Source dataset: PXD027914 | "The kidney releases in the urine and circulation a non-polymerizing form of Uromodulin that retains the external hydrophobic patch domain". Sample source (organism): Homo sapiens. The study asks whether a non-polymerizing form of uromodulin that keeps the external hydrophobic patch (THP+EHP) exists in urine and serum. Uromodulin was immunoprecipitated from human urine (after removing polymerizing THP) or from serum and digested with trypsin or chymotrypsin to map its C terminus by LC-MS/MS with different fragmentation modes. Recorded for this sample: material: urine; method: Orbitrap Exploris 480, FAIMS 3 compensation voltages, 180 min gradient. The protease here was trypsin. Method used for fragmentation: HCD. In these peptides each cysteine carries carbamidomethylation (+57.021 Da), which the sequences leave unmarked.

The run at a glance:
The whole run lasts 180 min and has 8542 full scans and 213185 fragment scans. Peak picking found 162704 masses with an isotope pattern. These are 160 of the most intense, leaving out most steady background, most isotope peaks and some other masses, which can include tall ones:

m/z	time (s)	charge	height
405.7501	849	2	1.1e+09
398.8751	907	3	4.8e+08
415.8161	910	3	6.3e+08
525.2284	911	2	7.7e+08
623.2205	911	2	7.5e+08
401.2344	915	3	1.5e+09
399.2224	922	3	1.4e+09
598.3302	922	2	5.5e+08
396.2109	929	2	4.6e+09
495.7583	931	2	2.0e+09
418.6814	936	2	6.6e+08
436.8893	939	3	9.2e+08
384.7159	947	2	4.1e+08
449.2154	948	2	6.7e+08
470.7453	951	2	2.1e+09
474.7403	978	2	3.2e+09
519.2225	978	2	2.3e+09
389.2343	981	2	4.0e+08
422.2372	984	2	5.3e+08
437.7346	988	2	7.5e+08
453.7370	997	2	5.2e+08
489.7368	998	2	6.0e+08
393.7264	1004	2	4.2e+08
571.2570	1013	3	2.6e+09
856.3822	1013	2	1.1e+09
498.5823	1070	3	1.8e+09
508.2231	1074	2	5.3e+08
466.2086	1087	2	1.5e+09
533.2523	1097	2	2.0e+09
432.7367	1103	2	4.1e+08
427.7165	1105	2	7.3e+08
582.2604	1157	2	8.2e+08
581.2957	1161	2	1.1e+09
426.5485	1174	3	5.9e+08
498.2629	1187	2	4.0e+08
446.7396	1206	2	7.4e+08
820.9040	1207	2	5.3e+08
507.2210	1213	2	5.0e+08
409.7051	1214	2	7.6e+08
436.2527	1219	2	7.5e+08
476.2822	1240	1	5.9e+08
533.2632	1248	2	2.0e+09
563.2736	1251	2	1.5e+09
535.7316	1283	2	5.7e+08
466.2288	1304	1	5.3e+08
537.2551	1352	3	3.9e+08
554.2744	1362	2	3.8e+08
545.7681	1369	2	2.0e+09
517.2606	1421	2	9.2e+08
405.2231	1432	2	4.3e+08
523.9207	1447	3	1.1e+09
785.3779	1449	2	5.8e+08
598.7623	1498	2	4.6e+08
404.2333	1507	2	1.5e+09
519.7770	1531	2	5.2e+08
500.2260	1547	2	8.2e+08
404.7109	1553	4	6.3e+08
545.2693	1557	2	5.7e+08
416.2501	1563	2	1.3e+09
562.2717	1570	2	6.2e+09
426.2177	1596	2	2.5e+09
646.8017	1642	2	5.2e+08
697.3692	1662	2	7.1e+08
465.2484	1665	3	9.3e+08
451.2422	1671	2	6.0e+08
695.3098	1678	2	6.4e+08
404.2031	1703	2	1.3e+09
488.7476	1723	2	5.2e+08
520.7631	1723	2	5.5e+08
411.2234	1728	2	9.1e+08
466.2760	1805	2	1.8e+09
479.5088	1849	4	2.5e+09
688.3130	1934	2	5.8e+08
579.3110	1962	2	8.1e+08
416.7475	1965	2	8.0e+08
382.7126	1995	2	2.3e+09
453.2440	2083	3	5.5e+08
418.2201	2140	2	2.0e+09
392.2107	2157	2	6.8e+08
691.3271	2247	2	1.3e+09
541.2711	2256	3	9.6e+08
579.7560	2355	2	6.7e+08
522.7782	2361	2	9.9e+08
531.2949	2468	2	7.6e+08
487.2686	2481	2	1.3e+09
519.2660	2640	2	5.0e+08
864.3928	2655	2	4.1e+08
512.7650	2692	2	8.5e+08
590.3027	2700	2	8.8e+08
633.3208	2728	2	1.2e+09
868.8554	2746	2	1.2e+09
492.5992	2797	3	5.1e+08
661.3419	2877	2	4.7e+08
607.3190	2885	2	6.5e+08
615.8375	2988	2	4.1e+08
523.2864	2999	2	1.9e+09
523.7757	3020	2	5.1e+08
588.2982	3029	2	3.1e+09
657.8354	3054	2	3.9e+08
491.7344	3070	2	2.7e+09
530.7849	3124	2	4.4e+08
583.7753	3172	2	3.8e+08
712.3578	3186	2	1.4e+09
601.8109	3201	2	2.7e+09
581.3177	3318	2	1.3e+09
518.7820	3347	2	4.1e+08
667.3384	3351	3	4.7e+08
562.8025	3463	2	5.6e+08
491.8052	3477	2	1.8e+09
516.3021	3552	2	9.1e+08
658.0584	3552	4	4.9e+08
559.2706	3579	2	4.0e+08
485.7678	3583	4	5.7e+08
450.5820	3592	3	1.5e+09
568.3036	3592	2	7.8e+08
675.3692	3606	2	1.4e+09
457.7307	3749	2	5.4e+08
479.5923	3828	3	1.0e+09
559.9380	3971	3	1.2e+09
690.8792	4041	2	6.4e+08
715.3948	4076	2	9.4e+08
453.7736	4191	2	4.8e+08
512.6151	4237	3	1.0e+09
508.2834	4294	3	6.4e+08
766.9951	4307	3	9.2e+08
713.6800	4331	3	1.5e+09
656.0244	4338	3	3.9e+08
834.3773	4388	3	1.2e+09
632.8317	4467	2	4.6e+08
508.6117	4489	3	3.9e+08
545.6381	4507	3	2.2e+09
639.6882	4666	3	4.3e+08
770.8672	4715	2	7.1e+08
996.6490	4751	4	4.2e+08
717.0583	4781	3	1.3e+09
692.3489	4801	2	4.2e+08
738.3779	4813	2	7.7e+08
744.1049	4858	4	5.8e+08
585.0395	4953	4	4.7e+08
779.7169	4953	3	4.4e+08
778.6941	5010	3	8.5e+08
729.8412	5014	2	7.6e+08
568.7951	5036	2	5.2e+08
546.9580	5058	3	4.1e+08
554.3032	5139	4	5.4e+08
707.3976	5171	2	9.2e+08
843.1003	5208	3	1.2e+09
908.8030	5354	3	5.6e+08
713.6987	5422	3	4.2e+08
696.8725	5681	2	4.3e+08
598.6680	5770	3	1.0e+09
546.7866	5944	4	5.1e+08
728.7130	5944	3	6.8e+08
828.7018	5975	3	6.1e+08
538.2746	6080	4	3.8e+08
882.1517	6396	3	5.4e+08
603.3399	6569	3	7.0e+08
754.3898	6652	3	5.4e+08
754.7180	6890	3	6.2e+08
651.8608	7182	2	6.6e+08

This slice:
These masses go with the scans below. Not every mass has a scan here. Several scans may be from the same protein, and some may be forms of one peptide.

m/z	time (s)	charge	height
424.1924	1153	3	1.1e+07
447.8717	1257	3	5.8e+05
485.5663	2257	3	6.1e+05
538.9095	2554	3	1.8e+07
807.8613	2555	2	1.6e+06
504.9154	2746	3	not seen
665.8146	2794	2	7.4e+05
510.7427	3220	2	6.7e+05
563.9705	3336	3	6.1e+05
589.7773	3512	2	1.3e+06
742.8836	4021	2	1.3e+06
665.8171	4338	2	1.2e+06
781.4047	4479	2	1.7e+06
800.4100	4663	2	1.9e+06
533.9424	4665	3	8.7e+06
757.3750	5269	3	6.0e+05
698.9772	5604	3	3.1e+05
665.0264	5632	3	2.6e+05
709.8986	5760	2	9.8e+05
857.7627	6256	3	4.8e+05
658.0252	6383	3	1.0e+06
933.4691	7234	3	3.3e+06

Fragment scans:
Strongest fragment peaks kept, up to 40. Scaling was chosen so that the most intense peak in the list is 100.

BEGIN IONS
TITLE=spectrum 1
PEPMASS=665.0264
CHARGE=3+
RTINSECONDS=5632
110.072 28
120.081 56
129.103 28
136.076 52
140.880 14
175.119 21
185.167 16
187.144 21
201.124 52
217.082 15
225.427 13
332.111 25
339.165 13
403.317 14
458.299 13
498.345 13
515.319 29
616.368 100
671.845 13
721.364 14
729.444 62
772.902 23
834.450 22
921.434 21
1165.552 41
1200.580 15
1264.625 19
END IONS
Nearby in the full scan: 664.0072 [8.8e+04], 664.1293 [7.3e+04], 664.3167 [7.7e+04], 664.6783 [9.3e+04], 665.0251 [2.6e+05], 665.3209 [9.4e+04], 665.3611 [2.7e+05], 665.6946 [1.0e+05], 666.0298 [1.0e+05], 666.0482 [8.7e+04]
Top candidate: FPHPIEISEDVITGPTIK (90%)
Protein: Natural cytotoxicity triggering receptor 3 ligand 1 (NCR3LG1, Q68D85)
Fragment matches: 458.299 -> y4+; 515.319 -> y5+; 616.368 -> y6+; 729.444 -> y7+; 721.364 -> b6+; 834.450 -> b7+; 1165.552 -> b10+; 1264.625 -> b11+; 129.103 -> y1-H2O+; 201.124 -> int IS; 217.082 -> int SE; 332.111 -> int SED; 110.072 -> imm(H); 120.081 -> imm(F)

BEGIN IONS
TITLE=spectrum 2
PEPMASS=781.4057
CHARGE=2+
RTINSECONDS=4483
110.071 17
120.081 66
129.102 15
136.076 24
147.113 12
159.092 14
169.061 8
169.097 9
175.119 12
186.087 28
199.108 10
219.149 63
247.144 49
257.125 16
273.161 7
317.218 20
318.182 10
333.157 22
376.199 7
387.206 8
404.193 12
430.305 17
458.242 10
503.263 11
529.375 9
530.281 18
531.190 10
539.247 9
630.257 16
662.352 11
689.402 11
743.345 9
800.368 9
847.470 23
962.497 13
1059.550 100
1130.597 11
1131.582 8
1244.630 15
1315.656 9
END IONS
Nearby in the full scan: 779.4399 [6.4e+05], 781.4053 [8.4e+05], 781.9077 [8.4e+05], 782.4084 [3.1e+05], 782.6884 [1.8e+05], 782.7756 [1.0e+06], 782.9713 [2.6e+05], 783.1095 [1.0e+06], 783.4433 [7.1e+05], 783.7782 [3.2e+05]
Top candidate: VFANAPDSACVIGLK (99%)
Protein: ATP-dependent 6-phosphofructokinase, liver type (PFKL, P17858)
Fragment matches: 147.113 -> y1+; 317.218 -> y3+; 430.305 -> y4+; 529.375 -> y5+; 689.402 -> y6+; 847.470 -> y8+; 962.497 -> y9+; 1059.550 -> y10+; 530.281 -> y10++; 1130.597 -> y11+; 1244.630 -> y12+; 1315.656 -> y13+; 247.144 -> b2+; 318.182 -> b3+; 503.263 -> b5+; 129.102 -> y1-H2O+; 219.149 -> a2+; 169.097 -> int AP; 186.087 -> int AN; 257.125 -> int ANA; 333.157 -> int FAN; 404.193 -> int FANA; 531.190 -> int PDSAC; 630.257 -> int PDSACV; 120.081 -> imm(F)

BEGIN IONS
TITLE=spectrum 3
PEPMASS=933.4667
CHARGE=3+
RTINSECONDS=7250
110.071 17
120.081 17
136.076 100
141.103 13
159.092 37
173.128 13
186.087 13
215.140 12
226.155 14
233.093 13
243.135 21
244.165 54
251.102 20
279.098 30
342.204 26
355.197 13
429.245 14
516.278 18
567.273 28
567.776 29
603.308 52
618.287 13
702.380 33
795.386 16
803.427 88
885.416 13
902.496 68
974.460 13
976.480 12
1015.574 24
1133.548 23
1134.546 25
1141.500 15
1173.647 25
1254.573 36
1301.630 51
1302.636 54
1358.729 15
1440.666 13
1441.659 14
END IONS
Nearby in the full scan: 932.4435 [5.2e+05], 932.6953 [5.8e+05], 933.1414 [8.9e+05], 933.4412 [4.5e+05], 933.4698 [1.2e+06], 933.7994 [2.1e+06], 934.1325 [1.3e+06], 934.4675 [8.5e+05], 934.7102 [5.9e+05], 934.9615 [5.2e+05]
Top candidate: no peptide assigned

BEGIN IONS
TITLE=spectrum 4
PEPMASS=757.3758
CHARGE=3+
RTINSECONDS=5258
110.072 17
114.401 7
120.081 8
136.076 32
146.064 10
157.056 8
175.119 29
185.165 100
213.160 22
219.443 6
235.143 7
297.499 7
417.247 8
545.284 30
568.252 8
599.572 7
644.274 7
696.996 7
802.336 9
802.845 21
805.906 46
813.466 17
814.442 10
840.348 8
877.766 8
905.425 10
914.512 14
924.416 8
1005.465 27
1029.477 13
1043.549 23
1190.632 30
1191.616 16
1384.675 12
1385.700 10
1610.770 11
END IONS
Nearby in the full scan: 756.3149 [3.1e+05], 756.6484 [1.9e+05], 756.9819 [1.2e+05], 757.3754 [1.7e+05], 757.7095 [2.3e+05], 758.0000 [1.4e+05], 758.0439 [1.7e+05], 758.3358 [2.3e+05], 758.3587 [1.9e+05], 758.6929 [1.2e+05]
Top candidate: LVSSSADPEGHFETPIWIER (99%)
Protein: Neutral alpha-glucosidase AB (GANAB, Q14697)
Fragment matches: 175.119 -> y1+; 417.247 -> y3+; 813.466 -> y6+; 914.512 -> y7+; 1043.549 -> y8+; 1190.632 -> y9+; 1384.675 -> y11+; 1610.770 -> y13+; 805.906 -> y13++; 1029.477 -> y18++; 213.160 -> b2+; 545.284 -> b6+; 185.165 -> a2+; 568.252 -> int PEGHF; 110.072 -> imm(H); 120.081 -> imm(F)

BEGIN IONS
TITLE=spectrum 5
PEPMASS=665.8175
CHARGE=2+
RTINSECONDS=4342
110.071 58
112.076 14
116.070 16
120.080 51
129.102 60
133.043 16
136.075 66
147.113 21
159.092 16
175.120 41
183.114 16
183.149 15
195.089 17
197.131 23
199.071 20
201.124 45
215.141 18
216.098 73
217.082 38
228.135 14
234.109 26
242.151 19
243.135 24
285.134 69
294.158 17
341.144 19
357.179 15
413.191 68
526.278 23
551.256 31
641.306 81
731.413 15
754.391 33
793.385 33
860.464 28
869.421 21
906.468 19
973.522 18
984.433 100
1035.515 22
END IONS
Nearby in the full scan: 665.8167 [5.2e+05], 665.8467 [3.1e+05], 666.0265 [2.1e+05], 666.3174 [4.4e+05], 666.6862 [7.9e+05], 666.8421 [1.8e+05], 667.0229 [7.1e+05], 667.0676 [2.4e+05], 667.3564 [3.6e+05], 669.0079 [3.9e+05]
Top candidate: FHQLDIDDLQS (99%)
Protein: Carbonyl reductase [NADPH] 1 (CBR1, P16152) (or a close relative)
Fragment matches: 234.109 -> y2+; 285.134 -> b2+; 413.191 -> b3+; 526.278 -> b4+; 641.306 -> b5+; 754.391 -> b6+; 869.421 -> b7+; 984.433 -> b8+; 216.098 -> y2-H2O+; 217.082 -> y2-NH3+; 242.151 -> int QL; 357.179 -> int QLD; 110.071 -> imm(H); 120.080 -> imm(F)

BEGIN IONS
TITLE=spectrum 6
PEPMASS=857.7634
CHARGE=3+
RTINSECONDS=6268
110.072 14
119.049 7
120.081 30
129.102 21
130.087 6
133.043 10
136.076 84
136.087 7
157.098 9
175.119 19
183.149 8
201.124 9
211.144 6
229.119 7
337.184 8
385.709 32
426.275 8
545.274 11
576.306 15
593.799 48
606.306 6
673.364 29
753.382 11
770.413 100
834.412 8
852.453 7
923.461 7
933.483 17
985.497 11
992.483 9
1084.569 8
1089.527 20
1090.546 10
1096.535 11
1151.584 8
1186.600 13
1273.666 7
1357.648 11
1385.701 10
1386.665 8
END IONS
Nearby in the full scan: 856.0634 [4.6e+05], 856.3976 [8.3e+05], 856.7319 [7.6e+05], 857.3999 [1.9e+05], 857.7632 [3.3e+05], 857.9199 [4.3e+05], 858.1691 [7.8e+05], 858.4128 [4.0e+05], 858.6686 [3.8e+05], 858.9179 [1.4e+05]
Top candidate: APFQLHSAALDFSPPGTEVSALCR (90%)
Protein: C-type lectin domain family 14 member A (CLEC14A, Q86T13)
Fragment matches: 175.119 -> y1+; 606.306 -> y5+; 834.412 -> y7+; 992.483 -> y9+; 1089.527 -> y10+; 545.274 -> y10++; 1186.600 -> y11+; 593.799 -> y11++; 852.453 -> b8+; 923.461 -> b9+; 1151.584 -> b11+; 576.306 -> b11++; 1385.701 -> b13+; 110.072 -> imm(H); 120.081 -> imm(F); 133.043 -> imm(C(cam))

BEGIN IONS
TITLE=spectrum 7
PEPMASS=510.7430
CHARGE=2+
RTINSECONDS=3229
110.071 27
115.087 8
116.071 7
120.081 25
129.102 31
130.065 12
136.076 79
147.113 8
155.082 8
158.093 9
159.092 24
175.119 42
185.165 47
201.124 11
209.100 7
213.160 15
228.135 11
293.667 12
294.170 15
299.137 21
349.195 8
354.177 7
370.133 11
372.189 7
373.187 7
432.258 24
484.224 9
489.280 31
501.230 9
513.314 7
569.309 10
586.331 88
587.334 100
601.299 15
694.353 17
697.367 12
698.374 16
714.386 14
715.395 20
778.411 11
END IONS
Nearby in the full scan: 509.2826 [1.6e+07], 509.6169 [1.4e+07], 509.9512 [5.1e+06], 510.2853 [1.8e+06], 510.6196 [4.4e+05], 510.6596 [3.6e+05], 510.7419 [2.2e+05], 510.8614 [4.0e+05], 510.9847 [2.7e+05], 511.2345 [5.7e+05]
Top candidate: YYFDGISR (60%)
Protein: Fibulin-1 (FBLN1, P23142), if the peptide is right
Fragment matches: 175.119 -> y1+; 432.258 -> y4+; 694.353 -> y6+; 158.093 -> y1-NH3+; 299.137 -> a2+; 120.081 -> imm(F); 136.076 -> imm(Y)

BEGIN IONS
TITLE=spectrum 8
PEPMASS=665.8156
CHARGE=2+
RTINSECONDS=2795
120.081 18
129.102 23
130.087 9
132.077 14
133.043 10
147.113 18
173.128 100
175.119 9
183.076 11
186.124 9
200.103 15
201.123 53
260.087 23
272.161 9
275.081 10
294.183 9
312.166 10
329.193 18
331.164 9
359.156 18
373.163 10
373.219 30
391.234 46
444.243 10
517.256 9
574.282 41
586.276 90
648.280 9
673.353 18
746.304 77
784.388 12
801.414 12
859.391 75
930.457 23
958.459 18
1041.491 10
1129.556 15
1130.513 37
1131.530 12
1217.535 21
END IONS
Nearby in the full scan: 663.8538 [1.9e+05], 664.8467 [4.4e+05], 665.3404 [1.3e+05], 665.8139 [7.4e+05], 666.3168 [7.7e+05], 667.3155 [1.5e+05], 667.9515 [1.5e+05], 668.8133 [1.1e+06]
Top candidate: LSGDVLCPCPGR (99%)
Protein: C-type lectin domain family 14 member A (CLEC14A, Q86T13)
Fragment matches: 175.119 -> y1+; 329.193 -> y3+; 586.276 -> y5+; 746.304 -> y6+; 859.391 -> y7+; 958.459 -> y8+; 1130.513 -> y10+; 1217.535 -> y11+; 201.123 -> b2+; 312.166 -> y3-NH3+; 173.128 -> a2+; 260.087 -> int SGD; 359.156 -> int SGDV; 133.043 -> imm(C(cam))

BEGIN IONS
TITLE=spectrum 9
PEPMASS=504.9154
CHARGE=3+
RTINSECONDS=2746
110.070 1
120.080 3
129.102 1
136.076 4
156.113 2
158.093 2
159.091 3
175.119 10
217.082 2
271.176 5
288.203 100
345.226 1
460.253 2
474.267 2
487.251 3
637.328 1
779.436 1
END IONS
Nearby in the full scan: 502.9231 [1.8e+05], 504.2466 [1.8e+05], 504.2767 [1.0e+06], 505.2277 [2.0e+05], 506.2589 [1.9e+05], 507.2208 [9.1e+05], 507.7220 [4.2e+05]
Top candidate: no reliable match

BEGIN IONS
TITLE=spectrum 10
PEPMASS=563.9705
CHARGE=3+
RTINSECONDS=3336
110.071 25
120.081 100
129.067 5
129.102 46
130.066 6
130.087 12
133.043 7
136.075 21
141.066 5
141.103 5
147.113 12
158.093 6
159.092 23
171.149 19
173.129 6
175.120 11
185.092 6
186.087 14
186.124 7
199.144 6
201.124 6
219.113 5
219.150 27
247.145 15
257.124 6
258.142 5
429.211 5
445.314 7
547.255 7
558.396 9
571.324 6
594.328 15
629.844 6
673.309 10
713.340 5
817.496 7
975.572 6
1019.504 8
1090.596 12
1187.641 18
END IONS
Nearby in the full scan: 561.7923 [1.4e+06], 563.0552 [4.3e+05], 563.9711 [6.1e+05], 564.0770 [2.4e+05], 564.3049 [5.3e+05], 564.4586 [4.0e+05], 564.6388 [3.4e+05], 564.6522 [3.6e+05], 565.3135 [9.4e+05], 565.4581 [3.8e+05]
Against scan 2, the neutral mass is about 128.09 Da heavier. Shared peaks include scan 2's b2+ and y1+. Shifted by that mass: that scan's y3+ to 445.314 (y4+ here), y4+ to 558.396 (y5+ here), y6+ to 817.496 (y7+ here), y8+ to 975.572 (y9+ here), y9+ to 1090.596 (y10+ here).
Top candidate: VFANAPDSACVIGLKK (99%)
Protein: ATP-dependent 6-phosphofructokinase, liver type (PFKL, P17858)
Fragment matches: 147.113 -> y1+; 445.314 -> y4+; 558.396 -> y5+; 817.496 -> y7+; 975.572 -> y9+; 1090.596 -> y10+; 1187.641 -> y11+; 594.328 -> y11++; 629.844 -> y12++; 247.145 -> b2+; 129.102 -> y1-H2O+; 130.087 -> y1-NH3+; 219.150 -> a2+; 158.093 -> int AN-CO; 186.087 -> int AN; 219.113 -> int FA; 257.124 -> int ANA; 120.081 -> imm(F); 133.043 -> imm(C(cam))

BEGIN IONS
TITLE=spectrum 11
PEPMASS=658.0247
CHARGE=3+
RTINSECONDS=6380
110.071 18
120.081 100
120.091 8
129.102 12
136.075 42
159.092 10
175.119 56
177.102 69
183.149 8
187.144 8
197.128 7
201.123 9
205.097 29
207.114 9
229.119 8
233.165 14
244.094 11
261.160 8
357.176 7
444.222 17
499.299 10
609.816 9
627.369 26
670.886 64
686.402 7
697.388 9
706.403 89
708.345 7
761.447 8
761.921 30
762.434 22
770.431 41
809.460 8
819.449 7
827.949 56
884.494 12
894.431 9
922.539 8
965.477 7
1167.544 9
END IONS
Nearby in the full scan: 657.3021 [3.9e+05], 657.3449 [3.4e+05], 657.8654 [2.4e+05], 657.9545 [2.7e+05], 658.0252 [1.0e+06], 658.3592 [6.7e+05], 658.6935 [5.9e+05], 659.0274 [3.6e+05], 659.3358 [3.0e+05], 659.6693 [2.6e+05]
Top candidate: GFLDQASGSAVLLLRPGDR (90%)
Protein: Collagen alpha-1(VIII) chain (COL8A1, P27658)
Fragment matches: 175.119 -> y1+; 444.222 -> y4+; 627.369 -> y12++; 670.886 -> y13++; 706.403 -> y14++; 770.431 -> y15++; 827.949 -> y16++; 884.494 -> y17++; 205.097 -> b2+; 809.460 -> y7-NH3+; 922.539 -> y8-NH3+; 761.921 -> y15-NH3++; 177.102 -> a2+; 201.123 -> int LD-CO; 229.119 -> int LD; 233.165 -> int FL-CO; 244.094 -> int DQ; 261.160 -> int FL; 357.176 -> int LDQ; 120.081 -> imm(F)

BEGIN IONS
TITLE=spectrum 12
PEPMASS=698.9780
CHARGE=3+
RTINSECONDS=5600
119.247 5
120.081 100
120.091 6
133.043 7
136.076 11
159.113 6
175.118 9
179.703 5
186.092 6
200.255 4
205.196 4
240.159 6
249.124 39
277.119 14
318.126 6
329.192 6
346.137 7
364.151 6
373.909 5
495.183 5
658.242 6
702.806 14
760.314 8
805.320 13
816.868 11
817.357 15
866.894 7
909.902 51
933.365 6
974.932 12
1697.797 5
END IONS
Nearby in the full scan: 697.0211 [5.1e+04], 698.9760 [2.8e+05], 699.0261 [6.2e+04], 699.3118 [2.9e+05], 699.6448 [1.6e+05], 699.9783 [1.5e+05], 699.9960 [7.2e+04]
Top candidate: FESVLDREWQFYCCR (99%)
Protein: Dermatopontin (DPT, Q07507)
Fragment matches: 175.118 -> y1+; 495.183 -> y3+; 658.242 -> y4+; 805.320 -> y5+; 933.365 -> y6+; 702.806 -> y9++; 760.314 -> y10++; 816.868 -> y11++; 909.902 -> y13++; 277.119 -> b2+; 364.151 -> b3+; 318.126 -> y2-NH3+; 346.137 -> b3-H2O+; 249.124 -> a2+; 120.081 -> imm(F); 133.043 -> imm(C(cam)); 136.076 -> imm(Y)

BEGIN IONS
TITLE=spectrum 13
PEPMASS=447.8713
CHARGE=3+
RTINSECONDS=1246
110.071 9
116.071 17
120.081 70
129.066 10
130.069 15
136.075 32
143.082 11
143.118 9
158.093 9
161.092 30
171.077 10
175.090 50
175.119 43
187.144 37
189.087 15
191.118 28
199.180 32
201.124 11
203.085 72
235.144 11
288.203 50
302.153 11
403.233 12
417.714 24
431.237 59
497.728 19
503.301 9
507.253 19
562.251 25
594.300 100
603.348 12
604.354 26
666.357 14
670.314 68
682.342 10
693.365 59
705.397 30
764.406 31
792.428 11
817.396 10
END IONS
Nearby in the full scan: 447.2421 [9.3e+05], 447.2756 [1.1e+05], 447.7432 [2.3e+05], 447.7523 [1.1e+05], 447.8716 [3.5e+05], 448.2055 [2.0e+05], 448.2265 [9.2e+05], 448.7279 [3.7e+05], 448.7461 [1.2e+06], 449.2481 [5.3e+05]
Top candidate: AFECPENYRR (90%)
Protein: Fibulin-1 (FBLN1, P23142)
Fragment matches: 175.119 -> y1+; 417.714 -> y6++; 497.728 -> y7++; 562.251 -> y8++; 158.093 -> y1-NH3+; 817.396 -> y6-NH3+; 191.118 -> a2+; 120.081 -> imm(F); 136.075 -> imm(Y)

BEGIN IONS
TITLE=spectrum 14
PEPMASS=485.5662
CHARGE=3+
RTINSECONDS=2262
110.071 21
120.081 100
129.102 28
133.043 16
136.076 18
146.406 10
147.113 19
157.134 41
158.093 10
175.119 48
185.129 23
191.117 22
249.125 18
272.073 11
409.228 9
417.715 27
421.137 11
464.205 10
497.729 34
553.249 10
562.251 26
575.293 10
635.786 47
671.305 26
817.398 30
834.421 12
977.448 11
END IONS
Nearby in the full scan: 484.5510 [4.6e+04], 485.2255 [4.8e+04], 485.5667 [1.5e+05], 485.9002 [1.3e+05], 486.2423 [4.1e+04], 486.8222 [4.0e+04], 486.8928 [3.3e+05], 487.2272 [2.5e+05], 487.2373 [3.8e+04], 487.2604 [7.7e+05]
Compared with scan 13, this peptide measures about 113.08 Da heavier. Shared peaks include scan 13's y1+, y6++, y7++ and y8++.
Top candidate: LAFECPENYRR (99%)
Protein: Fibulin-1 (FBLN1, P23142)
Fragment matches: 175.119 -> y1+; 834.421 -> y6+; 417.715 -> y6++; 497.729 -> y7++; 562.251 -> y8++; 635.786 -> y9++; 671.305 -> y10++; 185.129 -> b2+; 158.093 -> y1-NH3+; 817.398 -> y6-NH3+; 553.249 -> y8-H2O++; 157.134 -> a2+; 120.081 -> imm(F); 133.043 -> imm(C(cam)); 136.076 -> imm(Y)

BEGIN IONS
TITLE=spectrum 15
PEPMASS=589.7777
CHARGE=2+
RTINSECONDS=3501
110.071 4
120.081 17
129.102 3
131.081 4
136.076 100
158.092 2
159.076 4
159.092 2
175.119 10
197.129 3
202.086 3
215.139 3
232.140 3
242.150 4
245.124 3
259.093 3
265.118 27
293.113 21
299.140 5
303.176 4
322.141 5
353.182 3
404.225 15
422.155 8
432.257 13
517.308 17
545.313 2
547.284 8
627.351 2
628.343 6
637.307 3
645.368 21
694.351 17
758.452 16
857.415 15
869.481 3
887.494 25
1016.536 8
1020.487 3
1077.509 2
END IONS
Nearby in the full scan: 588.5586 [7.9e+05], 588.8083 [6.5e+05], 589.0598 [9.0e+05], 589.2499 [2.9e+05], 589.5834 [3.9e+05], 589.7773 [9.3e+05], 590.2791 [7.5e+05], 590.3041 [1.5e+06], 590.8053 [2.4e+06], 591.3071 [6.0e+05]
Top candidate: TGYYFDGISR (99%)
Protein: Fibulin-1 (FBLN1, P23142)
Fragment matches: 175.119 -> y1+; 432.257 -> y4+; 547.284 -> y5+; 694.351 -> y6+; 857.415 -> y7+; 1020.487 -> y8+; 1077.509 -> y9+; 159.076 -> b2+; 322.141 -> b3+; 158.092 -> y1-NH3+; 245.124 -> y2-NH3+; 131.081 -> a2+; 120.081 -> imm(F); 136.076 -> imm(Y)
Further peaks fit a co-eluting peptide: YEELQITAGR, 2+, precursor 590.30. Ions: 232.140 -> y2+; 293.113 -> b2+; 303.176 -> y3+; 404.225 -> y4+; 422.155 -> b3+; 517.308 -> y5+; 645.368 -> y6+; 758.452 -> y7+; 887.494 -> y8+; 1016.536 -> y9+

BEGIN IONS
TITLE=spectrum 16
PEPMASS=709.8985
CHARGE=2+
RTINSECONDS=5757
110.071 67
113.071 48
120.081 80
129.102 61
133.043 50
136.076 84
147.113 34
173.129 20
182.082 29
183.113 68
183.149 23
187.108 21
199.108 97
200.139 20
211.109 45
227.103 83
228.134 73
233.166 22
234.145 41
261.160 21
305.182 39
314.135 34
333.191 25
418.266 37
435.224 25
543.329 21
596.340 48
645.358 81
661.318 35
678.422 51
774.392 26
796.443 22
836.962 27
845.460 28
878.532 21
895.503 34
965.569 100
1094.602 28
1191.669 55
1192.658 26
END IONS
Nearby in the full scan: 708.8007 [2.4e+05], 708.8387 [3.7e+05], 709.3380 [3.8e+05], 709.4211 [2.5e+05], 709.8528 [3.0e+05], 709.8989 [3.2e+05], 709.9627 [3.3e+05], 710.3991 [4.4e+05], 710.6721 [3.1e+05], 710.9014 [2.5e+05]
Top candidate: LNPESSLFIIASK (99%)
Protein: Glucose-6-phosphate isomerase (GPI, P06744)
Fragment matches: 147.113 -> y1+; 234.145 -> y2+; 305.182 -> y3+; 418.266 -> y4+; 678.422 -> y6+; 878.532 -> y8+; 965.569 -> y9+; 1094.602 -> y10+; 1191.669 -> y11+; 596.340 -> y11++; 228.134 -> b2+; 129.102 -> y1-H2O+; 211.109 -> b2-NH3+; 200.139 -> a2+; 314.135 -> int PES; 435.224 -> int SSLF; 661.318 -> int PESSLF; 120.081 -> imm(F)

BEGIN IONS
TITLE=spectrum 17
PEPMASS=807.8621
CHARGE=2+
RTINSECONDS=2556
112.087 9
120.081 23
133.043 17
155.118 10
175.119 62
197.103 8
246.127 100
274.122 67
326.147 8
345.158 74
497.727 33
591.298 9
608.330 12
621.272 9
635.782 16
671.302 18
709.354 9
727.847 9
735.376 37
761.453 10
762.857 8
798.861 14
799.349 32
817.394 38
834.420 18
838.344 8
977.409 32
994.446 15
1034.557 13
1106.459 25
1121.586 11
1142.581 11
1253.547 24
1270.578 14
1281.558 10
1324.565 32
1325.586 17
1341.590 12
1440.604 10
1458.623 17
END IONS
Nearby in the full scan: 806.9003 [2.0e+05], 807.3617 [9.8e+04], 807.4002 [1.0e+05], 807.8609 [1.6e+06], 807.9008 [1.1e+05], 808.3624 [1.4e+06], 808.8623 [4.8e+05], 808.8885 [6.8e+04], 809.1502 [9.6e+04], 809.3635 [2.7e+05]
Compared with scan 14, this peptide measures about 160.03 Da heavier. Shared peaks include scan 14's y1+, y6+, y7++, y9++ and y10++. Shifted by that mass: that scan's b2+ to 345.158 (b3+ here).
Top candidate: CLAFECPENYRR (99%)
Protein: Fibulin-1 (FBLN1, P23142)
Fragment matches: 175.119 -> y1+; 608.330 -> y4+; 834.420 -> y6+; 994.446 -> y7+; 497.727 -> y7++; 1270.578 -> y9+; 635.782 -> y9++; 1341.590 -> y10+; 671.302 -> y10++; 727.847 -> y11++; 274.122 -> b2+; 345.158 -> b3+; 621.272 -> b5+; 1440.604 -> b11+; 591.298 -> y4-NH3+; 817.394 -> y6-NH3+; 977.409 -> y7-NH3+; 1106.459 -> y8-NH3+; 1253.547 -> y9-NH3+; 1324.565 -> y10-NH3+; 133.043 -> a1+; 246.127 -> a2+; 798.861 -> precursor-H2O++; 799.349 -> precursor-NH3++; 112.087 -> imm(R-NH3); 120.081 -> imm(F)

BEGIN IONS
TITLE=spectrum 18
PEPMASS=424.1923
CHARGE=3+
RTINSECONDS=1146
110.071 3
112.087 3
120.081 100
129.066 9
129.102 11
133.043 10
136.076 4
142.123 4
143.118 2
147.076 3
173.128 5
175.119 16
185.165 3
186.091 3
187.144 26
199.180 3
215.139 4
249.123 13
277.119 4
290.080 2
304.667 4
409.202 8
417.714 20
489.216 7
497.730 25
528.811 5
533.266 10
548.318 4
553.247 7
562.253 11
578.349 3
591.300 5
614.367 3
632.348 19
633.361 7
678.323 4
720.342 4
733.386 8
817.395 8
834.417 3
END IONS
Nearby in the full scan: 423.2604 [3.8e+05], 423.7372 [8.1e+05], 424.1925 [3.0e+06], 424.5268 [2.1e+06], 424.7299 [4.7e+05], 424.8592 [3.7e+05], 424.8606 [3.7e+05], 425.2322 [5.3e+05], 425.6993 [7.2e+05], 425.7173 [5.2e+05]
Against scan 13, the neutral mass is about 71.04 Da lighter. Shared peaks include that scan's y1+, y6++, y7++ and y8++.
Top candidate: FECPENYRR (99%)
Protein: Fibulin-1 (FBLN1, P23142)
Fragment matches: 175.119 -> y1+; 304.667 -> y4++; 834.417 -> y6+; 417.714 -> y6++; 497.730 -> y7++; 562.253 -> y8++; 277.119 -> b2+; 591.300 -> y4-NH3+; 720.342 -> y5-NH3+; 817.395 -> y6-NH3+; 409.202 -> y6-NH3++; 489.216 -> y7-NH3++; 553.247 -> y8-H2O++; 249.123 -> a2+; 290.080 -> int EC; 112.087 -> imm(R-NH3); 120.081 -> imm(F); 133.043 -> imm(C(cam)); 136.076 -> imm(Y)

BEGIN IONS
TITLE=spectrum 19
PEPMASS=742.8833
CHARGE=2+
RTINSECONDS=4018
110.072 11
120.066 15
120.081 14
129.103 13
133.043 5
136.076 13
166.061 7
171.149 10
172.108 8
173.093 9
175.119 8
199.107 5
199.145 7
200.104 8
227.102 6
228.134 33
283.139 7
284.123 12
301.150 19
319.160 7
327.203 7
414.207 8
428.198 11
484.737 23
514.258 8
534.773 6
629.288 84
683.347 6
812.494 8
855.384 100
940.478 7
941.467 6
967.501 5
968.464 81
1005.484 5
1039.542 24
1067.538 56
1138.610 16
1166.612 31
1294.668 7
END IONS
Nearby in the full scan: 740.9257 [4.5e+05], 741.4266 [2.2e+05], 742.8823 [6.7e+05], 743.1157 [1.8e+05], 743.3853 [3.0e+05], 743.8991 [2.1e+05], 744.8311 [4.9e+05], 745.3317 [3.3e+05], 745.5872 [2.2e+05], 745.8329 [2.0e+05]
Top candidate: RDIEDPEIVVQAT (99%)
Protein: Pyridoxal kinase (PDXK, O00764)
Fragment matches: 120.066 -> y1+; 319.160 -> y3+; 514.258 -> b4+; 629.288 -> b5+; 855.384 -> b7+; 428.198 -> b7++; 968.464 -> b8+; 484.737 -> b8++; 1067.538 -> b9+; 1166.612 -> b10+; 1294.668 -> b11+; 683.347 -> b12++; 173.093 -> y2-H2O+; 301.150 -> y3-H2O+; 940.478 -> a8+; 1039.542 -> a9+; 1138.610 -> a10+; 171.149 -> int VV-CO; 172.108 -> int QA-CO; 199.107 -> int PE-CO; 199.145 -> int VV; 200.104 -> int QA; 227.102 -> int PE; 228.134 -> int VQ; 327.203 -> int VVQ

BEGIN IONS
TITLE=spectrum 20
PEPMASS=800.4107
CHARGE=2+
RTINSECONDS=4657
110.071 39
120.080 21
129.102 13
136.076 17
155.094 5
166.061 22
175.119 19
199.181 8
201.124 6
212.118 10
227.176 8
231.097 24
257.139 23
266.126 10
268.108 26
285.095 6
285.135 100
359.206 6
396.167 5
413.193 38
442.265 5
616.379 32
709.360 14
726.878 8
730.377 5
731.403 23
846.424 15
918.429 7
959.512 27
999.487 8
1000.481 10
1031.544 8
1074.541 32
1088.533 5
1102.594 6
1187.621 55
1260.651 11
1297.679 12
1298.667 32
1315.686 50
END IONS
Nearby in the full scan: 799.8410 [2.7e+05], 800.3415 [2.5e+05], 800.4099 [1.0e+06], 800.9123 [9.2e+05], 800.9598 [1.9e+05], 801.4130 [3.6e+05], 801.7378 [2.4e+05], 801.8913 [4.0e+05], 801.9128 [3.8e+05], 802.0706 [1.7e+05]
Top candidate: FHQLDIDDLQSIR (99%)
Protein: Carbonyl reductase [NADPH] 1 (CBR1, P16152) (or a close relative)
Fragment matches: 175.119 -> y1+; 616.379 -> y5+; 731.403 -> y6+; 846.424 -> y7+; 959.512 -> y8+; 1074.541 -> y9+; 1187.621 -> y10+; 1315.686 -> y11+; 726.878 -> y12++; 285.135 -> b2+; 413.193 -> b3+; 1297.679 -> y11-H2O+; 1298.667 -> y11-NH3+; 396.167 -> b3-NH3+; 257.139 -> a2+; 201.124 -> int SI; 266.126 -> int HQ; 442.265 -> int LQSI; 110.071 -> imm(H); 120.080 -> imm(F)

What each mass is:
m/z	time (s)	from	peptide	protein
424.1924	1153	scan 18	FECPENYRR	FBLN1
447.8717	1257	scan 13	AFECPENYRR	FBLN1
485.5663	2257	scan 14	LAFECPENYRR	FBLN1
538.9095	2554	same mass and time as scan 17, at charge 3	CLAFECPENYRR	FBLN1
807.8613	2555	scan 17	CLAFECPENYRR	FBLN1
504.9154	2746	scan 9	unknown	-
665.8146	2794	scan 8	LSGDVLCPCPGR	CLEC14A
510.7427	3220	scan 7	YYFDGISR (uncertain)	FBLN1, if the peptide is right
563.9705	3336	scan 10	VFANAPDSACVIGLKK	PFKL
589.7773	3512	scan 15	TGYYFDGISR	FBLN1
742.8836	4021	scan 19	RDIEDPEIVVQAT	PDXK
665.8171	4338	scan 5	FHQLDIDDLQS	CBR1 (or a close relative)
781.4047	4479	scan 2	VFANAPDSACVIGLK	PFKL
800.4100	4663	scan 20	FHQLDIDDLQSIR	CBR1 (or a close relative)
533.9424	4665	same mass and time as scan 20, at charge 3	FHQLDIDDLQSIR	CBR1 (or a close relative)
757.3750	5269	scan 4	LVSSSADPEGHFETPIWIER	GANAB
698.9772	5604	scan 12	FESVLDREWQFYCCR	DPT
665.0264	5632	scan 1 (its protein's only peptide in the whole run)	FPHPIEISEDVITGPTIK	NCR3LG1 (rests on one peptide)
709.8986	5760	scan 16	LNPESSLFIIASK	GPI
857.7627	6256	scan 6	APFQLHSAALDFSPPGTEVSALCR	CLEC14A
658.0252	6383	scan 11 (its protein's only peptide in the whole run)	GFLDQASGSAVLLLRPGDR	COL8A1 (rests on one peptide)
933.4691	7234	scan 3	unknown	-

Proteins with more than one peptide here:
- Scans 2 and 10: 2 peptides of ATP-dependent 6-phosphofructokinase, liver type (PFKL, P17858). These scans cover residues 699-714 of its 780 residues.
- Scans 5 and 20: 2 peptides of Carbonyl reductase [NADPH] 1 (CBR1, P16152). These scans cover residues 59-71 of its 277 residues. Each could also come from a close relative.
- Scans 6 and 8: 2 peptides of C-type lectin domain family 14 member A (CLEC14A, Q86T13). These scans cover residues 194-217 and 238-249 of its 490 residues.
- Scans 13, 14, 15, 17 and 18: 5 peptides of Fibulin-1 (FBLN1, P23142). These scans cover residues 386-395 and 551-562 of its 703 residues. Scan 7 may belong here too.